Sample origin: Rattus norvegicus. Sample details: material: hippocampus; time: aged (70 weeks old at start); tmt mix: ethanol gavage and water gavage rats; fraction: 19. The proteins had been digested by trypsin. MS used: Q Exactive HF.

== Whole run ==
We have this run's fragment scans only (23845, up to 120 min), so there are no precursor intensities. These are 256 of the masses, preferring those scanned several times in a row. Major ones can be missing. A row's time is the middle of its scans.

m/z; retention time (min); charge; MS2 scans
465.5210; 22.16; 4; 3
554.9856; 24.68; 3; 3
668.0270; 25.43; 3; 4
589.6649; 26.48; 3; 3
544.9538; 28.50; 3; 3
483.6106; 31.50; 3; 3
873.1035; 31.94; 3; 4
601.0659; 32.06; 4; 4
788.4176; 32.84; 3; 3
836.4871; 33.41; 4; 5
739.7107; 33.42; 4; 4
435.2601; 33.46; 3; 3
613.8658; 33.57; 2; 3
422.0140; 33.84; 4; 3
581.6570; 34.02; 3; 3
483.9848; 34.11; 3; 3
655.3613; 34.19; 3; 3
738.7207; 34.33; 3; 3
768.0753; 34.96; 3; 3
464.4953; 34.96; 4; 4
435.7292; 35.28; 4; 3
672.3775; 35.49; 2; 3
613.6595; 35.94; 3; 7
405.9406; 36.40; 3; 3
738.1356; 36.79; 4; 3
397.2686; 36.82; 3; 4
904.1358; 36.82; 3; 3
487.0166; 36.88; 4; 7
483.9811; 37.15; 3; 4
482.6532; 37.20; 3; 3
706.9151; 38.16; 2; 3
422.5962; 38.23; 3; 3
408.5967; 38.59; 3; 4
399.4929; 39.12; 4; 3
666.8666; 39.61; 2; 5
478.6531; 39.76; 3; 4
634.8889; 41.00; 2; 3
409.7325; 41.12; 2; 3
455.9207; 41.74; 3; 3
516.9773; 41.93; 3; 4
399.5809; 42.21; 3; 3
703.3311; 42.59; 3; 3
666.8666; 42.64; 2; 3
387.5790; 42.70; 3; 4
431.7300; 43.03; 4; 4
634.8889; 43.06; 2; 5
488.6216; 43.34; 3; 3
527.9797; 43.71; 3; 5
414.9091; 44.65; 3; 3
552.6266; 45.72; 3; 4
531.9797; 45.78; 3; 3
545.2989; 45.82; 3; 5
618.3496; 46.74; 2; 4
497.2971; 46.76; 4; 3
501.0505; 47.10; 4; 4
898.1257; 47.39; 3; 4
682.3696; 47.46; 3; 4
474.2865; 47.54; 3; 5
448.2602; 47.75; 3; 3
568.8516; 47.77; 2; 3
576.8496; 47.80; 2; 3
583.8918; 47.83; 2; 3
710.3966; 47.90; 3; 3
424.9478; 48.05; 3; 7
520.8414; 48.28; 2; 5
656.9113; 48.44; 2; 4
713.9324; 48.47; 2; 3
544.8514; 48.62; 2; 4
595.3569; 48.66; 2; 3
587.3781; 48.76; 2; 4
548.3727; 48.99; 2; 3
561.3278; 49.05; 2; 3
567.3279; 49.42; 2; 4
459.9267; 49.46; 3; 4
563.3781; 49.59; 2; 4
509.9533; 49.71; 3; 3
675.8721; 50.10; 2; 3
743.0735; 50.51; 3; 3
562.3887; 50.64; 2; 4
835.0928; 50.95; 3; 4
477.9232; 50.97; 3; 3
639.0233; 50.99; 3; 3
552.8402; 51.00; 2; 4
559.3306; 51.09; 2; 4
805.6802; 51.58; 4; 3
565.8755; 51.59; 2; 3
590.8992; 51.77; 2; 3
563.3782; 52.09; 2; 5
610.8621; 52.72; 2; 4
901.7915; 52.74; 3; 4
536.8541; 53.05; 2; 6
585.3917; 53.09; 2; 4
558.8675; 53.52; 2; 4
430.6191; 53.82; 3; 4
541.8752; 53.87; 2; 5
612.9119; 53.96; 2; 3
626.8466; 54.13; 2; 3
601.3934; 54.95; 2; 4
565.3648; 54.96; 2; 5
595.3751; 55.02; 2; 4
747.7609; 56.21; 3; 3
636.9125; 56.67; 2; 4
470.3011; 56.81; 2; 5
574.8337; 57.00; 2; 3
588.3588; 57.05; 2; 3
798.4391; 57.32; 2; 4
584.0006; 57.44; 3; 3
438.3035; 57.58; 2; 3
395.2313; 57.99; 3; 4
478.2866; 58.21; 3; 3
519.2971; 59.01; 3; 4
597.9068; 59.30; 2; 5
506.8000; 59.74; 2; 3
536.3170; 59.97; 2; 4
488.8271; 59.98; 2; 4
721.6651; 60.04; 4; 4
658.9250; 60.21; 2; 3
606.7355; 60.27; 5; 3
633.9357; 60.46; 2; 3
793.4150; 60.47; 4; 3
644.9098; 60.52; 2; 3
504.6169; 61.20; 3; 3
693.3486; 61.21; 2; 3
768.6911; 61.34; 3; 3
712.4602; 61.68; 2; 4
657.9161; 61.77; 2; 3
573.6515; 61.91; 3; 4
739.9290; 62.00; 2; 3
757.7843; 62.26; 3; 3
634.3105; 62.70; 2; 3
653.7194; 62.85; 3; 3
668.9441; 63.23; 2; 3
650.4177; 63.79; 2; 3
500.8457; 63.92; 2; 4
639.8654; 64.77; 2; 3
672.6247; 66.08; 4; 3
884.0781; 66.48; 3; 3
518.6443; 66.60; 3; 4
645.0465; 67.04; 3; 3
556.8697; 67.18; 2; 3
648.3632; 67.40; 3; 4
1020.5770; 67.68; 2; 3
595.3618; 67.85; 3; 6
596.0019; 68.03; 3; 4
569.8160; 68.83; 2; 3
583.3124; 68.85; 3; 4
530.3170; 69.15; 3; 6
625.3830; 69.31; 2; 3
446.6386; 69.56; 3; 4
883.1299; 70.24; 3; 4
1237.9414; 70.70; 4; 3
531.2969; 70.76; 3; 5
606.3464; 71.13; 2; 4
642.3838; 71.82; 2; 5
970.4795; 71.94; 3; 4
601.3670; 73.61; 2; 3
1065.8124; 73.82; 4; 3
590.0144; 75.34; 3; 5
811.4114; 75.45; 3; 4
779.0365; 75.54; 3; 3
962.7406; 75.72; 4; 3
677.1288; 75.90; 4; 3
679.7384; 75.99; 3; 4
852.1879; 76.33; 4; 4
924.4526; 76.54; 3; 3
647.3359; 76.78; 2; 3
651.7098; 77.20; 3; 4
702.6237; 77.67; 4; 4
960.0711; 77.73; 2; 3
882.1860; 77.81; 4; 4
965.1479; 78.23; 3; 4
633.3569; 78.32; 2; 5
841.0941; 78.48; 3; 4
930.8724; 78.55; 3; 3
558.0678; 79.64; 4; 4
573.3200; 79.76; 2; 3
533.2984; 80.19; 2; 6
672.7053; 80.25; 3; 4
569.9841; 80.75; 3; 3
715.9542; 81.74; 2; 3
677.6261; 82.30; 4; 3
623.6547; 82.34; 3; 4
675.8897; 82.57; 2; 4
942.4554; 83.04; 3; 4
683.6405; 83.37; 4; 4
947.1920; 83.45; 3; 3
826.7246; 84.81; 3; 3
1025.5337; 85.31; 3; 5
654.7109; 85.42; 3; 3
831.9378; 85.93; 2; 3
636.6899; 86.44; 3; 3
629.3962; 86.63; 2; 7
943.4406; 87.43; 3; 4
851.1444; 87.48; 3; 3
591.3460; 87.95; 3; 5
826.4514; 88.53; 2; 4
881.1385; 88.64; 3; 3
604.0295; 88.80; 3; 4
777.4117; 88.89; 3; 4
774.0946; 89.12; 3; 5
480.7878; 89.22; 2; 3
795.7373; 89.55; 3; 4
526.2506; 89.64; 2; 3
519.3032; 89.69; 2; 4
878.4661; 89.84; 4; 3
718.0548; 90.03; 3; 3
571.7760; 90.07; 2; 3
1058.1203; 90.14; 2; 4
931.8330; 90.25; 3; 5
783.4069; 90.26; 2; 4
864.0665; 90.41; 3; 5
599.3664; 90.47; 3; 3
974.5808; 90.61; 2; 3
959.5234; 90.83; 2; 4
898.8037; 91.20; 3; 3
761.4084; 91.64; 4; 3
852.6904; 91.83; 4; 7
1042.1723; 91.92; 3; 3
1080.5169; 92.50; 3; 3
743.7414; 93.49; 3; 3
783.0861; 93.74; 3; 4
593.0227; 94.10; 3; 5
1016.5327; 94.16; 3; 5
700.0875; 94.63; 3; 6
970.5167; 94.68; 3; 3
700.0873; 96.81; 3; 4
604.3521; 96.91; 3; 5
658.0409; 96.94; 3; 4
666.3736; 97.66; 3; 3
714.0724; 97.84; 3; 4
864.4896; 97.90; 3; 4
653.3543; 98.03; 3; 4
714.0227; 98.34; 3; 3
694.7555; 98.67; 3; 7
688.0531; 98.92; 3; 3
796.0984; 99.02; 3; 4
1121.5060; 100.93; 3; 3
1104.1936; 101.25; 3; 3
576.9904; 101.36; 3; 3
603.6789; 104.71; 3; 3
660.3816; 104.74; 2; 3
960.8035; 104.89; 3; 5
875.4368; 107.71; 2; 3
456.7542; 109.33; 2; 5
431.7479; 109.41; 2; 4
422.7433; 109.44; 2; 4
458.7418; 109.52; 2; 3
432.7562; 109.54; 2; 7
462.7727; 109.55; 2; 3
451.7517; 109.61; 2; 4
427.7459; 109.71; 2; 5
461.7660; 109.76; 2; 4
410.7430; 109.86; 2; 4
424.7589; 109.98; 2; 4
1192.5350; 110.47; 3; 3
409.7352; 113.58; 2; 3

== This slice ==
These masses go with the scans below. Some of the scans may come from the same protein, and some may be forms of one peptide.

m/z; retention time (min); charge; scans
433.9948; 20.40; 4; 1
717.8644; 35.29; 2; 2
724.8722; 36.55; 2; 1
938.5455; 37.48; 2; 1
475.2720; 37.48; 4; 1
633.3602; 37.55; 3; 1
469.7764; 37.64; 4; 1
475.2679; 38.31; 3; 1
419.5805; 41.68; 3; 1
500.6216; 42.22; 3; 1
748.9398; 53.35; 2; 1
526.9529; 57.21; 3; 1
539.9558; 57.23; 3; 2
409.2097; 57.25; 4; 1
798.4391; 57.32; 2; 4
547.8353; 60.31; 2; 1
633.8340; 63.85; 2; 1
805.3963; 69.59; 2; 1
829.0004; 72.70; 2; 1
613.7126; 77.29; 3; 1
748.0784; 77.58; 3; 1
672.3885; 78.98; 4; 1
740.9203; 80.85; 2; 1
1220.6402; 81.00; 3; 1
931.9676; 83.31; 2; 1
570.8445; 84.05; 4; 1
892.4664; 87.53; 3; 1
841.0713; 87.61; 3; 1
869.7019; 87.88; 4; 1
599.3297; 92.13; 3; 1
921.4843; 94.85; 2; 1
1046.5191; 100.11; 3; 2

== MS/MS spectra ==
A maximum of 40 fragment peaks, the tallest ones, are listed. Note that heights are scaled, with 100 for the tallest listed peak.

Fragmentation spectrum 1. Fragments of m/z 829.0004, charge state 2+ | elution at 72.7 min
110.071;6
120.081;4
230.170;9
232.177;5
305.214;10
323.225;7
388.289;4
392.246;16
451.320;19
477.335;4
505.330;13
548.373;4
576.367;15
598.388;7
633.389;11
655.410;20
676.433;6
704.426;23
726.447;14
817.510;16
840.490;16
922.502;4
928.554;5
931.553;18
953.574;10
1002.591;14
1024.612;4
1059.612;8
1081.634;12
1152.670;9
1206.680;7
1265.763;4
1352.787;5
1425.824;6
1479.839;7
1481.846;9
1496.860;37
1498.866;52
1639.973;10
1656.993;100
Peak annotations: 120.081 immonium F, 305.214 tag ion, 392.246 b1, 451.320 y1, 477.335 a2, 505.330 b2, 548.373 a3, 576.367 b3, 598.388 y2, 633.389 b4, 655.410 y3, 676.433 a5, 704.426 b5, 726.447 y4, 817.510 b6, 840.490 y5, 931.553 b7, 953.574 y6, 1002.591 b8, 1024.612 y7, 1059.612 b9, 1081.634 y8, 1152.670 y9, 1206.680 b10, 1265.763 y10, 1656.993 parent
Proposed peptide: [TMTpro]-SLAGALNAGFK[TMTpro] 99%

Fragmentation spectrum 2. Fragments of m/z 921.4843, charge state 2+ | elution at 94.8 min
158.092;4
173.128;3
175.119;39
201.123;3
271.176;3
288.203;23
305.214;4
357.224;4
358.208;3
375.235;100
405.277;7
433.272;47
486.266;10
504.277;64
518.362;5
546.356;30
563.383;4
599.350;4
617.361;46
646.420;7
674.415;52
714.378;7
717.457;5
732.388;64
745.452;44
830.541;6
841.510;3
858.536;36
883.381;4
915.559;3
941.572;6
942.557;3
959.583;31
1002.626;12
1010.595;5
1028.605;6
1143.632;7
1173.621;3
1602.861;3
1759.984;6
Peak annotations: 158.092 y1-NH3, 173.128 int(SL-CO), 175.119 y1, 201.123 int(SL), 271.176 y2-NH3, 288.203 y2, 305.214 tag ion, 357.224 y3-H2O, 358.208 y3-NH3, 375.235 y3, 405.277 a1, 433.272 b1, 486.266 y4-H2O, 504.277 y4, 518.362 a2, 546.356 b2, 599.350 y5-H2O, 617.361 y5, 646.420 a3, 674.415 b3, 714.378 y6-H2O, 717.457 a4, 732.388 y6, 745.452 b4, 830.541 a5, 841.510 b5-NH3, 858.536 b5, 883.381 y7, 941.572 b6-H2O, 942.557 b6-NH3, 959.583 b6
Proposed peptide: [TMTpro]-QLQALTC[Trioxidation]DLESLR 90%

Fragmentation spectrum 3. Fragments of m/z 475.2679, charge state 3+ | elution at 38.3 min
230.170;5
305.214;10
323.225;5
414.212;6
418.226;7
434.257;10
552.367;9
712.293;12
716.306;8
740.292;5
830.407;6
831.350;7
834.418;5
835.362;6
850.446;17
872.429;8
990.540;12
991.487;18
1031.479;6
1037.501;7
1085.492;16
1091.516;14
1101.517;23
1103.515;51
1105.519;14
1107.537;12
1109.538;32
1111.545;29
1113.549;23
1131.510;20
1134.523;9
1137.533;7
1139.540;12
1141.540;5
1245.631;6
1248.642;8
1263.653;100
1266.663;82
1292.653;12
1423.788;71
Peak annotations: nothing assigned
Proposed peptide: none found

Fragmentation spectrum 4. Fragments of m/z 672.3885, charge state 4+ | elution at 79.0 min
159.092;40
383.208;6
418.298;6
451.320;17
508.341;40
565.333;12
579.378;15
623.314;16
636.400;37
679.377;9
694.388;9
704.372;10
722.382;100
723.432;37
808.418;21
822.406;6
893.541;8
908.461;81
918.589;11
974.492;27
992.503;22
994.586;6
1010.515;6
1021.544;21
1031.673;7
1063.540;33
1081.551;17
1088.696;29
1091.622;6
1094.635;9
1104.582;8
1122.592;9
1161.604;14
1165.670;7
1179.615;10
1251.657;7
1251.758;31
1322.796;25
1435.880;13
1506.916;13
Peak annotations: nothing assigned
Proposed peptide: none found
Several fragments fit a peptide of similar m/z: [TMTpro]-GC[Carbamidomethyl]TVWLTGLSGAGK[TMTpro], charge 3, m/z 672.38; its peaks: 451.320 y1, 508.341 y2, 579.378 y3, 623.314 b3, 636.400 y4, 722.382 b4, 723.432 y5, 893.541 y7, 908.461 b5, 994.586 y8, 1021.544 b6, 1122.592 b7, 1179.615 b8

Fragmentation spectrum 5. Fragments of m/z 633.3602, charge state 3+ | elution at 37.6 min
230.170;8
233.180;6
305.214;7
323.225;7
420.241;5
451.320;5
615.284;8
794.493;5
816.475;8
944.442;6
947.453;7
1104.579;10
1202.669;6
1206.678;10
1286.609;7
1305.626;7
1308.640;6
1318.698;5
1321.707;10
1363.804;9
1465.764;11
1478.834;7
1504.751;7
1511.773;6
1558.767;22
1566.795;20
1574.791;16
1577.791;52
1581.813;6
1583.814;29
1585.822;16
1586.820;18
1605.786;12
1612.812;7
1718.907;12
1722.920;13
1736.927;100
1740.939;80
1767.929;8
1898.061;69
Peak annotations: 305.214 tag ion, 420.241 b1, 451.320 y1, 794.493 y4, 1104.579 b4, 1318.698 b6, 1363.804 y6, 1478.834 y7, 1898.061 parent
Proposed peptide: [TMTpro]-DDK[TMTpro]DTIEK[TMTpro], carrying a sodium ion in place of a proton (+21.982 Da) at an undetermined site 40%

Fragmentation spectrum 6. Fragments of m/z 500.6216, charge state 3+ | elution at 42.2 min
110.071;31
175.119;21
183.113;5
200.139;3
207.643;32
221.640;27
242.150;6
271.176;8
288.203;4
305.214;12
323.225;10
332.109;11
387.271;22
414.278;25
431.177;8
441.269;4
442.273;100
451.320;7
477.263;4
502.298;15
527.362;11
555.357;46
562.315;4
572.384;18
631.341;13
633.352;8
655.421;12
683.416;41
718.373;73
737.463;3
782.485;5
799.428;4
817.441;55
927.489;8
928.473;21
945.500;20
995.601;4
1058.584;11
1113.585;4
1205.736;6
Peak annotations: 110.071 immonium H, 175.119 y1, 221.640 b1(2+), 242.150 int(LQ), 271.176 y2-NH3, 288.203 y2, 305.214 tag ion, 332.109 int(SED), 387.271 y3, 414.278 a1, 431.177 int(VSED), 442.273 b1, 502.298 y4, 527.362 a2, 555.357 b2, 631.341 y5, 655.421 a3, 683.416 b3, 718.373 y6, 782.485 b4, 799.428 y7-H2O, 817.441 y7, 927.489 y8-H2O, 928.473 y8-NH3, 945.500 y8, 1058.584 y9, 1113.585 b7
Proposed peptide: [TMTpro]-HLQVSEDVIR 99%

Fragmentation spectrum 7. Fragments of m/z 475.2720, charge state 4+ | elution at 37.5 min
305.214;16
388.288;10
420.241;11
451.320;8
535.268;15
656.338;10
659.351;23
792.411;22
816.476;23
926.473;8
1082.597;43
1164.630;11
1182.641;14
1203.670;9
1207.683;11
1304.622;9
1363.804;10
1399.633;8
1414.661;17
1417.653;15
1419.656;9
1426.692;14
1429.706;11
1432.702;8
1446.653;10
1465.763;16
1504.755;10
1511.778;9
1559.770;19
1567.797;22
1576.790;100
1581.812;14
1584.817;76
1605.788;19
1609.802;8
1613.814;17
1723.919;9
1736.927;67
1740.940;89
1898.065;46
Peak annotations: nothing assigned
Proposed peptide: unassigned

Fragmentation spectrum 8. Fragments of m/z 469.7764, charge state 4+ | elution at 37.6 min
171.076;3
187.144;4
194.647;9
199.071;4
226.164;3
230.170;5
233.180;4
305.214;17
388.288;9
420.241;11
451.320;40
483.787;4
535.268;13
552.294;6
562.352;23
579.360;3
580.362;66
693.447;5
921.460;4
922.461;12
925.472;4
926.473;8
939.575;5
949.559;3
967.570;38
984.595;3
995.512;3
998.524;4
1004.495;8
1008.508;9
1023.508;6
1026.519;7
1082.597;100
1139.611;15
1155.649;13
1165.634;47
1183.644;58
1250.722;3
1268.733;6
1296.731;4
Peak annotations: 226.164 y1(2+), 305.214 tag ion, 420.241 b1, 451.320 y1, 535.268 b2, 562.352 y2-H2O, 580.362 y2, 693.447 y3, 939.575 a3, 949.559 b3-H2O, 967.570 b3, 1082.597 b4, 1155.649 a5, 1165.634 b5-H2O, 1183.644 b5, 1268.733 a6, 1296.731 b6
Proposed peptide: [TMTpro]-DDK[TMTpro]DTIEK[TMTpro] 99%

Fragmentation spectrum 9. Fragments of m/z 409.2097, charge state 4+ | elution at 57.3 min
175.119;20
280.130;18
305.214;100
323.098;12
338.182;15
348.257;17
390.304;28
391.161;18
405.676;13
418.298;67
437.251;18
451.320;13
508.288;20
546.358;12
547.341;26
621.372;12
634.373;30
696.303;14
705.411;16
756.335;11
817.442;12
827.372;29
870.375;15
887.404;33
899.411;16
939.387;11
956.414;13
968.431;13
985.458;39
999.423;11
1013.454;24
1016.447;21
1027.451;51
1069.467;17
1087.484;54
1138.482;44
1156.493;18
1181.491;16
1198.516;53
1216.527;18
Peak annotations: 175.119 y1, 305.214 tag ion, 338.182 y2, 390.304 a1, 418.298 b1, 437.251 y3, 508.288 y4, 547.341 b2, 621.372 y5, 899.411 b5, 985.458 a6, 999.423 y8-NH3, 1013.454 b6, 1016.447 y8, 1069.467 y9-H2O, 1087.484 y9, 1198.516 y10-H2O, 1216.527 y10
Proposed peptide: [TMTpro]-LEAENNLAVYR and a calcium ion in place of two protons (+37.947 Da), position not fixed by the fragments 90%

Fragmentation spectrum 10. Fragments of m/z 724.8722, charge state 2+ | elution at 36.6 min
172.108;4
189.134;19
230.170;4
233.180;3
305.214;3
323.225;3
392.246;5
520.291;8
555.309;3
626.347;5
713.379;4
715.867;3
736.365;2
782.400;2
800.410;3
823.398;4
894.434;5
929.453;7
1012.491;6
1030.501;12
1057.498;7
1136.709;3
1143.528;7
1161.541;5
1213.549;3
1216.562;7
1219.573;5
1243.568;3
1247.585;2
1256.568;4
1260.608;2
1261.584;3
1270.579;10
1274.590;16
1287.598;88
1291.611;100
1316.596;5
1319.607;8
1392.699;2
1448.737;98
Peak annotations: 172.108 y1-NH3, 189.134 y1, 305.214 tag ion, 392.246 b1, 520.291 y4, 555.309 b2, 626.347 b3, 713.379 b4, 715.867 parent-H2O(2+), 736.365 y6, 782.400 b5-H2O, 800.410 b5, 823.398 y7, 894.434 y8, 929.453 b6, 1012.491 b7-H2O, 1030.501 b7, 1057.498 y9, 1143.528 b8-H2O, 1161.541 b8, 1260.608 b9, 1448.737 parent
Proposed peptide: [TMTpro]-SYASSETMVR[Methyl] 90%

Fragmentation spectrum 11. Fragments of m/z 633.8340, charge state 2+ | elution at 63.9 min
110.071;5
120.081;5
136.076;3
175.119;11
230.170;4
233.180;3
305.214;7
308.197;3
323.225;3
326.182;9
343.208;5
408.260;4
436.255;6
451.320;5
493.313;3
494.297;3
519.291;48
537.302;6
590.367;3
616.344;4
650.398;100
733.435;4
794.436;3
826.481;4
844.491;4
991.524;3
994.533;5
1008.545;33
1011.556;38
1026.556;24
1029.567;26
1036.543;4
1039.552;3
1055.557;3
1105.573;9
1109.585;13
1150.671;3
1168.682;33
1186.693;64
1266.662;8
Peak annotations: 175.119 y1, 305.214 tag ion, 308.197 int(PPL), 326.182 y3-NH3, 343.208 y3, 408.260 a1, 436.255 b1, 519.291 b2-H3PO4, 616.344 b3-H3PO4, 650.398 y6, 733.435 y7-H3PO4, 826.481 b5-H3PO4, 1266.662 parent
Proposed peptide: [TMTpro]-MT[Phospho]PPLPAR 99%

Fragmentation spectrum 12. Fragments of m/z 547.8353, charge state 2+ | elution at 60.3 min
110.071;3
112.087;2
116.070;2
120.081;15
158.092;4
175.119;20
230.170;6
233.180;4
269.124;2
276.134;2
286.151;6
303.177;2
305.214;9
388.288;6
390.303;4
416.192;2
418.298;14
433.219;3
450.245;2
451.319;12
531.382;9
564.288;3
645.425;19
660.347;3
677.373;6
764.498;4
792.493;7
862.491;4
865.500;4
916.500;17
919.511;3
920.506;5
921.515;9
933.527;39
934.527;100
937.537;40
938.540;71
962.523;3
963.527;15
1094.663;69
Peak annotations: 112.087 immonium R-NH3, 120.081 immonium F, 158.092 y1-NH3, 175.119 y1, 305.214 tag ion, 390.303 a1, 418.298 b1, 433.219 y4-NH3, 450.245 y4, 531.382 b2, 564.288 y5, 645.425 b3, 660.347 y6-NH3, 677.373 y6, 1094.663 parent
Proposed peptide: [TMTpro]-ILNGAFR 60%

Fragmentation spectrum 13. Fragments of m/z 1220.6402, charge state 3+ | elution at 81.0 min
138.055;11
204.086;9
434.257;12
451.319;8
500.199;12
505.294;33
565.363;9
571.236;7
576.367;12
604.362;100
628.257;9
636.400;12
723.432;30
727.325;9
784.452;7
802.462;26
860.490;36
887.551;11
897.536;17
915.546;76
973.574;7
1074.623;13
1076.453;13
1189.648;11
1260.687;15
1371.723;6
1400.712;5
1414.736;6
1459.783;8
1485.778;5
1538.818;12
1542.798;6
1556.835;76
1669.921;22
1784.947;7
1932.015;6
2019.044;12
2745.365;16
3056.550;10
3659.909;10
Peak annotations: 434.257 b1, 451.319 y1, 500.199 int(PGSEE), 505.294 b2, 565.363 y2, 571.236 int(PGSEEA), 576.367 a3, 604.362 b3, 636.400 y3, 723.432 y4, 784.452 b5-H2O, 802.462 b5, 860.490 y5, 887.551 a6, 897.536 b6-H2O, 915.546 b6, 973.574 y6, 1074.623 y7, 1189.648 y8, 1260.687 y9, 1371.723 y10-NH3, 1414.736 b11, 1459.783 y11, 1485.778 b12, 1538.818 y12-H2O, 1542.798 b13, 1556.835 y12, 1669.921 y13, 1784.947 y14, 1932.015 y15, 2019.044 y16, 2745.365 y24, 3056.550 y27, 3659.909 parent
Proposed peptide: [TMTpro]-EAVPTLPGSEEAGVSFDLPAQADTLHSANK[TMTpro] 99%

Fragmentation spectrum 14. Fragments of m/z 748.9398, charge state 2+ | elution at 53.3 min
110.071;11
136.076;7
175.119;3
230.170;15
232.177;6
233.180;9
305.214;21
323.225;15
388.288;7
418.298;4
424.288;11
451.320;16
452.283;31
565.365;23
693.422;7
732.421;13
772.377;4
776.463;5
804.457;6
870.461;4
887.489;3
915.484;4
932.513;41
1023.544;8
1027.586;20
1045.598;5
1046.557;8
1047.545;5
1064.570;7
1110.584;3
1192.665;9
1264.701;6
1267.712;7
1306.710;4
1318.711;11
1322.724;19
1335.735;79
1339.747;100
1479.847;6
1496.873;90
Peak annotations: 305.214 tag ion, 424.288 a1, 451.320 y1, 452.283 b1, 565.365 b2, 693.422 y3, 776.463 a4, 804.457 b4, 915.484 b5-NH3, 932.513 b5, 1027.586 y6-H2O, 1045.598 y6, 1046.557 b6, 1496.873 parent
Proposed peptide: [TMTpro]-FLE[Dehydrated]QQNK[TMTpro] 85%

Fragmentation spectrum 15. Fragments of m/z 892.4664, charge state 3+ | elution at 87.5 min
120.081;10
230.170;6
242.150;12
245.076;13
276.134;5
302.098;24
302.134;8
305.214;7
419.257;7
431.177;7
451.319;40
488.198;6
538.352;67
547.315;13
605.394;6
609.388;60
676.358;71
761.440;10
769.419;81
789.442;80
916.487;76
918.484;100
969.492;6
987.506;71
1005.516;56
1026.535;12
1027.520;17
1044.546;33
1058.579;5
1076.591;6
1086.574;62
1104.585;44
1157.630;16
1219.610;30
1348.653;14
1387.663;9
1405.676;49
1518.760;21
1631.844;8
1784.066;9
Peak annotations: 120.081 immonium F, 242.150 int(LQ), 245.076 int(DE), 276.134 int(QF), 302.098 int(DEG), 302.134 int(SVD), 305.214 tag ion, 419.257 b1, 431.177 int(ESVD), 451.319 y1, 538.352 y2, 547.315 b2, 609.388 y3, 676.358 b3, 769.419 y4, 789.442 b4, 916.487 y5, 918.484 b5, 987.506 b6-H2O, 1005.516 b6, 1026.535 y6-H2O, 1027.520 y6-NH3, 1044.546 y6, 1076.591 a7, 1086.574 b7-H2O, 1104.585 b7, 1157.630 y7, 1219.610 b8, 1348.653 b9, 1387.663 b10-H2O, 1405.676 b10, 1518.760 b11, 1631.844 b12
Proposed peptide: [TMTpro]-NQELESVDEGLLQFC[Carbamidomethyl]ASK[TMTpro] 99%

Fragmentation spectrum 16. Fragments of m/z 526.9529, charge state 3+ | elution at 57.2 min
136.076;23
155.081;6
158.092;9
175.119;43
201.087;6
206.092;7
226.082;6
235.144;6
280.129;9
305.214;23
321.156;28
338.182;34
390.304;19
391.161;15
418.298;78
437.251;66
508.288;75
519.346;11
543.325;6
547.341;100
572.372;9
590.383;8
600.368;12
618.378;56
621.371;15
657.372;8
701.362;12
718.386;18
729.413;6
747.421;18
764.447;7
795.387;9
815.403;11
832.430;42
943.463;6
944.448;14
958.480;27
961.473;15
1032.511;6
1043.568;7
Compared with scan 9, this peptide measures about 54.97 Da lighter. The peaks in common include that scan's b1, b2, y1, y2, y3, y4 and y5. Shifted by that mass: that scan's b6 to 958.480, y8 to 961.473, y9 to 1032.511.
Peak annotations: 136.076 immonium Y, 158.092 y1-NH3, 175.119 y1, 201.087 int(EA), 305.214 tag ion, 321.156 y2-NH3, 338.182 y2, 390.304 a1, 418.298 b1, 437.251 y3, 508.288 y4, 519.346 a2, 547.341 b2, 590.383 a3, 600.368 b3-H2O, 618.378 b3, 621.371 y5, 701.362 y6-NH3, 718.386 y6, 729.413 b4-H2O, 747.421 b4, 815.403 y7-NH3, 832.430 y7, 943.463 y8-H2O, 944.448 y8-NH3, 958.480 b6, 961.473 y8, 1032.511 y9
Proposed peptide: [TMTpro]-LEAENN[Ammonia-loss]LAVYR 70%

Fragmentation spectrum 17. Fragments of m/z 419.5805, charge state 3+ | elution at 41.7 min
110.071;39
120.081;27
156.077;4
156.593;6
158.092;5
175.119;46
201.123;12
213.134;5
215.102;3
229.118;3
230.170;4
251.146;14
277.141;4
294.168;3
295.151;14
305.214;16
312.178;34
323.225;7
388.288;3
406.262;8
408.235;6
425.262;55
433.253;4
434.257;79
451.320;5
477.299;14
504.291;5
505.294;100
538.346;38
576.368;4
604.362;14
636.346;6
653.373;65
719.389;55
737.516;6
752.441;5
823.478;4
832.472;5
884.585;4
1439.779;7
Peak annotations: 110.071 immonium H, 156.593 y2(2+), 158.092 y1-NH3, 175.119 y1, 201.123 int(DI-CO), 213.134 y3(2+), 215.102 int(VD), 229.118 int(DI), 294.168 y2-H2O, 295.151 y2-NH3, 305.214 tag ion, 312.178 y2, 406.262 a1, 408.235 y3-NH3, 425.262 y3, 434.257 b1, 477.299 a2, 505.294 b2, 538.346 y4, 576.368 a3, 604.362 b3, 636.346 y5-NH3, 653.373 y5, 719.389 b4, 752.441 y6, 823.478 y7, 832.472 b5
Proposed peptide: [TMTpro]-EAVDILHR 99%

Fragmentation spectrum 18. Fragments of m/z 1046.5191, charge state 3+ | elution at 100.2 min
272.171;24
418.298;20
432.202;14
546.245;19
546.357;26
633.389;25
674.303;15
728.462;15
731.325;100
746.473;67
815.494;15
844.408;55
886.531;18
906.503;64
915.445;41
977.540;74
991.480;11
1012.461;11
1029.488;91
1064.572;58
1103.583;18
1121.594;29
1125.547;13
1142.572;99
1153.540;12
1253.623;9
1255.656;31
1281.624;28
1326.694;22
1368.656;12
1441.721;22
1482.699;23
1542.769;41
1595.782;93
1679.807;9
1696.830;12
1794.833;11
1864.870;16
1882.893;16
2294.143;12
Peak annotations: 272.171 y2, 418.298 b1, 432.202 y3, 546.245 y4, 546.357 b2, 633.389 b3, 674.303 y5, 728.462 b4-H2O, 731.325 y6, 746.473 b4, 844.408 y7, 906.503 b5, 915.445 y8, 977.540 b6, 1012.461 y9-NH3, 1029.488 y9, 1064.572 b7, 1103.583 b8-H2O, 1121.594 b8, 1125.547 y10-NH3, 1142.572 y10, 1253.623 a9, 1255.656 y11, 1281.624 b9, 1326.694 y12, 1368.656 b10, 1441.721 y13, 1482.699 b11, 1542.769 y14, 1595.782 b12, 1679.807 b13-NH3, 1696.830 b13, 1794.833 b14-NH3, 1864.870 b15-H2O, 1882.893 b15, 2294.143 b19
Proposed peptide: [TMTpro]-LQSLC[Carbamidomethyl]ASGC[Carbamidomethyl]SNITDAILNALGQNC[Carbamidomethyl]PR 99%

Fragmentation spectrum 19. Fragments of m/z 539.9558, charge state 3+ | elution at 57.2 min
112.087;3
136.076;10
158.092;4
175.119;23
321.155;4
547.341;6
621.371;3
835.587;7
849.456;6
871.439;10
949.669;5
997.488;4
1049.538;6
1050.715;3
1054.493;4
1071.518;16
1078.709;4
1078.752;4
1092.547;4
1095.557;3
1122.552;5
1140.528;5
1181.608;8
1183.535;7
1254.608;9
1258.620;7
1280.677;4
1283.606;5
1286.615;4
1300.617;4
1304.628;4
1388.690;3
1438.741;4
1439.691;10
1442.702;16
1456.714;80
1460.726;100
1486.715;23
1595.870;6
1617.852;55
Relative to scan 9, this peptide measures about 15.96 Da lighter. Recurring here: scan 9's b2, y1 and y5. Moved by the same mass: scan 9's b6 to 997.488, y9 to 1071.518.
Peak annotations: 112.087 immonium R-NH3, 136.076 immonium Y, 158.092 y1-NH3, 175.119 y1, 321.155 y2-NH3, 547.341 b2, 621.371 y5, 849.456 y7, 997.488 b6, 1054.493 y9-NH3, 1071.518 y9, 1181.608 b8, 1183.535 y10-NH3, 1280.677 b9, 1617.852 parent
Proposed peptide: [TMTpro]-LEAENNLAVYR + a sodium ion in place of a proton (+21.982 Da) (site open) 90%

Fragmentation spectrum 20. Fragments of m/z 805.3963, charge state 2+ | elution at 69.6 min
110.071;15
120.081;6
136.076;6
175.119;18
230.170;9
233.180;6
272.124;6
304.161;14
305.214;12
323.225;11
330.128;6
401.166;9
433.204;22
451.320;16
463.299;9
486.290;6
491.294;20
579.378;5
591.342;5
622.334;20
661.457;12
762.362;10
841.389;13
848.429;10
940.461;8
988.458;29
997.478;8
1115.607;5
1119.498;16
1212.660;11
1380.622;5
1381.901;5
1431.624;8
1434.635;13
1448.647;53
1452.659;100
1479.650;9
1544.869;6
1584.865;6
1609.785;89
Peak annotations: 175.119 y1, 304.161 y2, 305.214 tag ion, 433.204 y3, 463.299 a1, 491.294 b1, 622.334 b2, 762.362 y6, 848.429 b4, 988.458 y8, 1119.498 y9, 1609.785 parent
Proposed peptide: [TMTpro]-WMPEITDEER 99%

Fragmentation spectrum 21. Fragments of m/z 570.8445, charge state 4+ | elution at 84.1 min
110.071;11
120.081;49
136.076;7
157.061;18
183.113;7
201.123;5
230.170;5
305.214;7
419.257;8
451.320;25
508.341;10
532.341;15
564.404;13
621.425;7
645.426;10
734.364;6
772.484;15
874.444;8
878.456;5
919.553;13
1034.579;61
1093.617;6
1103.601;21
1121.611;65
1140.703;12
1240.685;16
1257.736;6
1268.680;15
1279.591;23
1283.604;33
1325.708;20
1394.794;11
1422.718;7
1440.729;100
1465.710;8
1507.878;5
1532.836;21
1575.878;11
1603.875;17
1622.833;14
Peak annotations: 110.071 immonium H, 305.214 tag ion, 419.257 b1, 451.320 y1, 532.341 b2, 564.404 y2, 645.426 b3, 1257.736 y9, 1394.794 y10, 1507.878 y11, 1532.836 b11, 1575.878 a12, 1603.875 b12
Proposed peptide: [TMTpro]-NILQLHDLTTGALLK[TMTpro] with a sodium ion in place of a proton (+21.982 Da); the site is not settled 90%

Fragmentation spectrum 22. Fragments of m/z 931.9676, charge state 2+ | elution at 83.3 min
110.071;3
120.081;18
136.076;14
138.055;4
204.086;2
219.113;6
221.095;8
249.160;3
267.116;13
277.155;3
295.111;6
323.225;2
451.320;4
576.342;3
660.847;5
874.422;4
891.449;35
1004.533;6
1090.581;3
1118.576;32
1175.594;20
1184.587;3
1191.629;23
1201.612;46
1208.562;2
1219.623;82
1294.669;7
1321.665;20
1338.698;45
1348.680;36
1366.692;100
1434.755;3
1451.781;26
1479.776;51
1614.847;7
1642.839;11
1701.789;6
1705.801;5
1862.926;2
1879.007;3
Peak annotations: 120.081 immonium F, 136.076 immonium Y, 221.095 y2, 249.160 int(IY-CO), 267.116 int(YM-CO), 277.155 int(IY), 295.111 int(YM), 576.342 b2, 874.422 b5-NH3, 891.449 b5, 1004.533 b6, 1090.581 a7, 1118.576 b7, 1191.629 a8, 1201.612 b8-H2O, 1219.623 b8, 1338.698 a9, 1348.680 b9-H2O, 1366.692 b9, 1451.781 a10, 1479.776 b10, 1614.847 a11, 1642.839 b11, 1862.926 parent
Proposed peptide: [TMTpro]-RDEADINTFIYMA 99%

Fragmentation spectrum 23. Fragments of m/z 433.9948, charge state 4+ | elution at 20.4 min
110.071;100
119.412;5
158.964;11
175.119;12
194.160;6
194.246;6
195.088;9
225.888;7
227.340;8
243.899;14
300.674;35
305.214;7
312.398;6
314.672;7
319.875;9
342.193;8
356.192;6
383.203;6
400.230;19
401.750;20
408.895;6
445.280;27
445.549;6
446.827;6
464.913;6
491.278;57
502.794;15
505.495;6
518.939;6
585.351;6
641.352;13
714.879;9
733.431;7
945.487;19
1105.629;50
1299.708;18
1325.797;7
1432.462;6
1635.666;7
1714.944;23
Peak annotations: 110.071 immonium H, 175.119 y1, 195.088 int(GH), 305.214 tag ion, 314.672 b3(2+), 356.192 b4-H2O(2+), 383.203 y3-NH3, 400.230 y3, 445.280 y5(2+), 491.278 b2, 502.794 y6(2+), 641.352 y9-H2O(2+), 1105.629 y7, 1299.708 y9
Proposed peptide: [TMTpro]-EGHTDGK[TMTpro]PQR 99%

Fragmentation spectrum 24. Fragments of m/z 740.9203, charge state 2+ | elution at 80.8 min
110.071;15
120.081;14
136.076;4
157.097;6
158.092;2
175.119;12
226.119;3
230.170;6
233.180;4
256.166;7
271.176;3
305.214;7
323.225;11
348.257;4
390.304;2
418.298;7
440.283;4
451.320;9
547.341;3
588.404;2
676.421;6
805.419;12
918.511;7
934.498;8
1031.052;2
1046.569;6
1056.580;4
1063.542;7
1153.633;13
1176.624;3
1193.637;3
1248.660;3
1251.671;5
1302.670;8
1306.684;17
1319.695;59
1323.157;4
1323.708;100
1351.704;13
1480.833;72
Peak annotations: 120.081 immonium F, 158.092 y1-NH3, 175.119 y1, 271.176 y2-NH3, 305.214 tag ion, 390.304 a1, 418.298 b1, 547.341 b2, 676.421 y5, 805.419 b4, 918.511 b5, 934.498 y7, 1046.569 b6, 1063.542 y8, 1193.637 b7, 1480.833 parent
Proposed peptide: [TMTpro]-LEEEIQFLR 99%

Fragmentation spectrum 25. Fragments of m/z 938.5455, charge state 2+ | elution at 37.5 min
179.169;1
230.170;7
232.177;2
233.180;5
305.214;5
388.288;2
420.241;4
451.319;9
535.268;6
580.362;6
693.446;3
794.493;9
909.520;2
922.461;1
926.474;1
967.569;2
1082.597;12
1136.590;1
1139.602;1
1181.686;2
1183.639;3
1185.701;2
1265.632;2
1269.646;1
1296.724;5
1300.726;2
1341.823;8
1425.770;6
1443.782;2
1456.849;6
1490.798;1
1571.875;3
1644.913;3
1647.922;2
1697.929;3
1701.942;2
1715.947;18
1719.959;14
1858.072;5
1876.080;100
The same neutral mass as scan 8, in a different charge state and at about the same time. The peaks in common include scan 8's b2, b3, b4, b5, b6, y1, y2 and y3.
Peak annotations: 305.214 tag ion, 420.241 b1, 451.319 y1, 535.268 b2, 580.362 y2, 693.446 y3, 794.493 y4, 909.520 y5, 967.569 b3, 1082.597 b4, 1183.639 b5, 1296.724 b6, 1341.823 y6, 1425.770 b7, 1456.849 y7, 1876.080 parent
Proposed peptide: [TMTpro]-DDK[TMTpro]DTIEK[TMTpro] 99%

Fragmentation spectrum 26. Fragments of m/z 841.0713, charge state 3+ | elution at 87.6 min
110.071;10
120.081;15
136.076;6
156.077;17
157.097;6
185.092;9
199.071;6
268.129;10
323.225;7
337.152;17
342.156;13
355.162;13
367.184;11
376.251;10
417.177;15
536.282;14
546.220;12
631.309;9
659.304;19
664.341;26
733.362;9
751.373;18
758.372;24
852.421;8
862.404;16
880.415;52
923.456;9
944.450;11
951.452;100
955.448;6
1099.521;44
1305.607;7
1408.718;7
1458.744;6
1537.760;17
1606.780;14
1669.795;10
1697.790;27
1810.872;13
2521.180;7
Peak annotations: 110.071 immonium H, 120.081 immonium F, 156.077 y1, 157.097 int(PS-CO), 185.092 int(PS), 342.156 y2, 376.251 b1, 417.177 int(PGFD), 536.282 b2, 546.220 int(PGFDE), 659.304 int(PGFDEL), 664.341 b3, 733.362 b4-H2O, 751.373 b4, 852.421 a5, 862.404 b5-H2O, 880.415 b5, 923.456 a6, 951.452 b6, 1099.521 y9, 1305.607 b10-H2O
Proposed peptide: [TMTpro]-AC[Carbamidomethyl]QSEAPSTSVPGFDELVWH 90%

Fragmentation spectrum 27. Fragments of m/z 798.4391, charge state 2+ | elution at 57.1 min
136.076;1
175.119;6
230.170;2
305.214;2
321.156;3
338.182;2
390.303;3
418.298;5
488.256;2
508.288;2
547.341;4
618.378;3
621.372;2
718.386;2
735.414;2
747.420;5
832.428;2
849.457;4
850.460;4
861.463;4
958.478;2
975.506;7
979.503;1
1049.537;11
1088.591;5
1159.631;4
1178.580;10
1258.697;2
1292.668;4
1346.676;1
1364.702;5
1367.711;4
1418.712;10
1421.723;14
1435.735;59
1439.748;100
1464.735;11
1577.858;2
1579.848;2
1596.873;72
Compared with scan 19, this peptide measures about 21.98 Da lighter. Recurring here: scan 19's b2, y1, y5 and y7. Moved by the same mass: that scan's b6 to 975.506, b8 to 1159.631, b9 to 1258.697, y9 to 1049.537.
Peak annotations: 136.076 immonium Y, 175.119 y1, 305.214 tag ion, 321.156 y2-NH3, 338.182 y2, 390.303 a1, 418.298 b1, 508.288 y4, 547.341 b2, 618.378 b3, 621.372 y5, 718.386 y6-NH3, 735.414 y6, 747.420 b4, 832.428 y7-NH3, 849.457 y7, 861.463 b5, 958.478 b6-NH3, 975.506 b6, 1049.537 y9, 1088.591 b7, 1159.631 b8, 1178.580 y10, 1258.697 b9
Proposed peptide: [TMTpro]-LEAENNLAVYR 99%

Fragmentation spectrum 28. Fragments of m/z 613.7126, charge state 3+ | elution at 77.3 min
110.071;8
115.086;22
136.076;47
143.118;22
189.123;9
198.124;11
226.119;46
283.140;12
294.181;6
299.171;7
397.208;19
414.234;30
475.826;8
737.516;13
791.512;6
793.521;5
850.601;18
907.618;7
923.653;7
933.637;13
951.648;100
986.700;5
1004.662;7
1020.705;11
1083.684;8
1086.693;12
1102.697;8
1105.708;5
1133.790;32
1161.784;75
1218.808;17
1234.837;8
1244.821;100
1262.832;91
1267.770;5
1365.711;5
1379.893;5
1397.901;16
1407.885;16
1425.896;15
Peak annotations: 136.076 immonium Y, 189.123 y2, 198.124 int(PQ-CO), 226.119 int(PQ), 283.140 int(PQG), 299.171 y3-H2O, 397.208 y4-NH3, 414.234 y4, 737.516 b1, 850.601 b2, 923.653 a3, 933.637 b3-H2O, 951.648 b3, 1133.790 a5, 1161.784 b5, 1234.837 a6, 1244.821 b6-H2O, 1262.832 b6, 1397.901 a7, 1407.885 b7-H2O, 1425.896 b7
Proposed peptide: [TMTpro]-K[TMTpro]LTPITYPQGL 99%

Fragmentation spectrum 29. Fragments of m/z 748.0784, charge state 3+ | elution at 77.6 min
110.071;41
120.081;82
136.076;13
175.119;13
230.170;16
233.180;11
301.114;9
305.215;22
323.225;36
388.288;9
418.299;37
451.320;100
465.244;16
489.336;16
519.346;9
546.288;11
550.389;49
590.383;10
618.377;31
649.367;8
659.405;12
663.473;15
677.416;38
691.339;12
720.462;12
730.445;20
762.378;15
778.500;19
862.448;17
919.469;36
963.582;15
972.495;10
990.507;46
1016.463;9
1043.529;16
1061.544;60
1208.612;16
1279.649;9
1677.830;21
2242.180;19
Peak annotations: 120.081 immonium F, 301.114 int(GGAD), 305.215 tag ion, 418.299 b1, 451.320 y1, 489.336 b2, 550.389 y2, 590.383 a3, 618.377 b3, 663.473 y3, 778.500 y4, 862.448 b5, 919.469 b6, 963.582 y7, 972.495 b7-H2O, 990.507 b7, 1043.529 b8-H2O, 1061.544 b8, 1208.612 b9, 1279.649 b10
Proposed peptide: [TMTpro]-IAEEN[Deamidated]GAAFAGGADLVK[TMTpro] 98%

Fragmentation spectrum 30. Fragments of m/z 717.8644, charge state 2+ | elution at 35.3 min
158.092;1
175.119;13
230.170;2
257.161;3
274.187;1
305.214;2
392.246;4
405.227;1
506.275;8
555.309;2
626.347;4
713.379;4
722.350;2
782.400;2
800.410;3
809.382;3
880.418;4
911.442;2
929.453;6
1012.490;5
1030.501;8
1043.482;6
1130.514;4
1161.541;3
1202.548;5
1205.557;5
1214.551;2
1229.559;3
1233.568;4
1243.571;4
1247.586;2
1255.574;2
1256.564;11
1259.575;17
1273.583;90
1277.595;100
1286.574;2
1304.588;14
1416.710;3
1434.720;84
Relative to scan 10, the neutral mass is about 14.02 Da lighter. Shared peaks include that scan's b1, b2, b3, b4, b5, b6, b7 and b8. Moved by the same mass: that scan's y1 to 175.119, y4 to 506.275, y6 to 722.350, y7 to 809.382, y8 to 880.418.
Peak annotations: 158.092 y1-NH3, 175.119 y1, 257.161 y2-NH3, 274.187 y2, 305.214 tag ion, 392.246 b1, 405.227 y3, 506.275 y4, 555.309 b2, 626.347 b3, 713.379 b4, 722.350 y6, 782.400 b5-H2O, 800.410 b5, 809.382 y7, 880.418 y8, 911.442 b6-H2O, 929.453 b6, 1012.490 b7-H2O, 1030.501 b7, 1043.482 y9, 1161.541 b8, 1434.720 parent
Proposed peptide: [TMTpro]-SYASSETMVR 99%

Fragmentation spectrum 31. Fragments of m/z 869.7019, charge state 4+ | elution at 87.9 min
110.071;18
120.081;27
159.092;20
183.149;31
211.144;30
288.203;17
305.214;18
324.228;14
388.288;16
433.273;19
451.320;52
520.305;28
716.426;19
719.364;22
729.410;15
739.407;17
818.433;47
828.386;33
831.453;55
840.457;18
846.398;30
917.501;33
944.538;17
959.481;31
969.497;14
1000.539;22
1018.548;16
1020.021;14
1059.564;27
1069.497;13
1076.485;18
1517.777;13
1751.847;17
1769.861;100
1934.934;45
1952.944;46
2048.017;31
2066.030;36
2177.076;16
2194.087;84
Peak annotations: nothing assigned
Proposed peptide: no peptide assigned

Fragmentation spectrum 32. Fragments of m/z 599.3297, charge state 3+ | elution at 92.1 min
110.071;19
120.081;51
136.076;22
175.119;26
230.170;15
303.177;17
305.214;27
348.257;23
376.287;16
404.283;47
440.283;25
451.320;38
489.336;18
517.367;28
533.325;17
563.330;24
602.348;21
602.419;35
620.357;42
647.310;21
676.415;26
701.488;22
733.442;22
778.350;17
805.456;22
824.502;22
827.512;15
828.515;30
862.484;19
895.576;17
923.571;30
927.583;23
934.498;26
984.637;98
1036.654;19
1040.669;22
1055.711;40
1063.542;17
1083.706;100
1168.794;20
Against scan 24, the neutral mass is about 315.14 Da heavier. Shared peaks include scan 24's y1, y5, y7 and y8. Shifted by that mass: that scan's b1 to 733.442 (b4 here), b2 to 862.484 (b5 here).
Peak annotations: 120.081 immonium F, 175.119 y1, 305.214 tag ion, 376.287 a1, 404.283 b1, 533.325 b2, 563.330 y4, 602.348 b3-H2O, 620.357 b3, 676.415 y5, 733.442 b4, 805.456 y6, 862.484 b5, 934.498 y7, 1063.542 y8
Proposed peptide: [TMTpro]-VESLEEEIQFLR 99%

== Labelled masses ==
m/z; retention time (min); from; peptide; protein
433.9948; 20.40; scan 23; [TMTpro]-EGHTDGK[TMTpro]PQR; Washc2
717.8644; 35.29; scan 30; [TMTpro]-SYASSETMVR; Gfap
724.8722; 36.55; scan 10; [TMTpro]-SYASSETMVR[Methyl]; Gfap
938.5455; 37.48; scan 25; [TMTpro]-DDK[TMTpro]DTIEK[TMTpro]; Rac1
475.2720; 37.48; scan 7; no label; -
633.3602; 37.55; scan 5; [TMTpro]-DDK[TMTpro]DTIEK[TMTpro], carrying a sodium ion in place of a proton (+21.982 Da) at an undetermined site (only a guess); Rac1, if the peptide is right
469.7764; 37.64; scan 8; [TMTpro]-DDK[TMTpro]DTIEK[TMTpro]; Rac1
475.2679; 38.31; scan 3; no label; -
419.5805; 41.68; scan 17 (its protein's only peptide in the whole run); [TMTpro]-EAVDILHR; Ccdc141 (rests on one peptide)
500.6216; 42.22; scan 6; [TMTpro]-HLQVSEDVIR; RCG20240, isoform CRA_a (A6JGQ3)
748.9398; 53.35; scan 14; [TMTpro]-FLE[Dehydrated]QQNK[TMTpro]; Gfap (or a close relative)
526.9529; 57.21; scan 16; [TMTpro]-LEAENN[Ammonia-loss]LAVYR (uncertain); Gfap, if the peptide is right
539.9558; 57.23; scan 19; [TMTpro]-LEAENNLAVYR and a sodium ion in place of a proton (+21.982 Da), position not fixed by the fragments; Gfap
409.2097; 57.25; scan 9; [TMTpro]-LEAENNLAVYR and a calcium ion in place of two protons (+37.947 Da), position not fixed by the fragments; Gfap
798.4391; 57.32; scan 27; [TMTpro]-LEAENNLAVYR; Gfap
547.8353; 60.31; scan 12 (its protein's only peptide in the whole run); [TMTpro]-ILNGAFR (uncertain); Phf2, if the peptide is right (rests on one peptide)
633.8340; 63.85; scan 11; [TMTpro]-MT[Phospho]PPLPAR; Gfap
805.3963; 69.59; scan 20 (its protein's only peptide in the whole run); [TMTpro]-WMPEITDEER; Afm (rests on one peptide)
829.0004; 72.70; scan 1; [TMTpro]-SLAGALNAGFK[TMTpro]; Gfap
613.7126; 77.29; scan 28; [TMTpro]-K[TMTpro]LTPITYPQGL; Rac1
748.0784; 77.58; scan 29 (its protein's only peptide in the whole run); [TMTpro]-IAEEN[Deamidated]GAAFAGGADLVK[TMTpro]; Mrpl1 (rests on one peptide)
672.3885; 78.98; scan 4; no label; -
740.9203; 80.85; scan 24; [TMTpro]-LEEEIQFLR; Gfap
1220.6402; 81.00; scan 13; [TMTpro]-EAVPTLPGSEEAGVSFDLPAQADTLHSANK[TMTpro]; Washc2
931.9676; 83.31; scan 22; [TMTpro]-RDEADINTFIYMA; Cul5
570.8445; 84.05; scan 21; [TMTpro]-NILQLHDLTTGALLK[TMTpro], carrying a sodium ion in place of a proton (+21.982 Da) at an undetermined site; Prep
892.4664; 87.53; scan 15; [TMTpro]-NQELESVDEGLLQFC[Carbamidomethyl]ASK[TMTpro]; RCG20240, isoform CRA_a (A6JGQ3)
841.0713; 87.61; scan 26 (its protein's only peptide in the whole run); [TMTpro]-AC[Carbamidomethyl]QSEAPSTSVPGFDELVWH; Ndufaf7 (rests on one peptide)
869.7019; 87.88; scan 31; no label; -
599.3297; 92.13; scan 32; [TMTpro]-VESLEEEIQFLR; Gfap
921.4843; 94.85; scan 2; [TMTpro]-QLQALTC[Trioxidation]DLESLR; Gfap
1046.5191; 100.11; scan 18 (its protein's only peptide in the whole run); [TMTpro]-LQSLC[Carbamidomethyl]ASGC[Carbamidomethyl]SNITDAILNALGQNC[Carbamidomethyl]PR; Fbxl20 (rests on one peptide)

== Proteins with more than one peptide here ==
- Scans 1, 2, 9, 10, 11, 14, 19, 24, 27, 30 and 32: 8 peptides of Glial fibrillary acidic protein (Gfap, P47819). These scans cover residues 12-21, 40-47, 51-61, 87-93, 161-171, 188-199 and 286-298 of its 430 residues. 1 of the peptides could also come from a close relative. Scan 16 may belong here too.
- Scans 6 and 15: 2 peptides of RCG20240, isoform CRA_a (rCG_20240, A6JGQ3). These scans cover residues 591-608 and 1228-1237 of its 1357 residues.
- Scans 8, 25 and 28: 2 peptides of Ras-related C3 botulinum toxin substrate 1 (Rac1, Q6RUV5). These scans cover residues 121-128 and 133-143 of its 192 residues. Scan 5 may belong here too.
- Scans 13 and 23: 2 peptides of WASH complex subunit 2 (Washc2, Q80X08). These scans cover residues 302-311 and 988-1017 of its 1328 residues.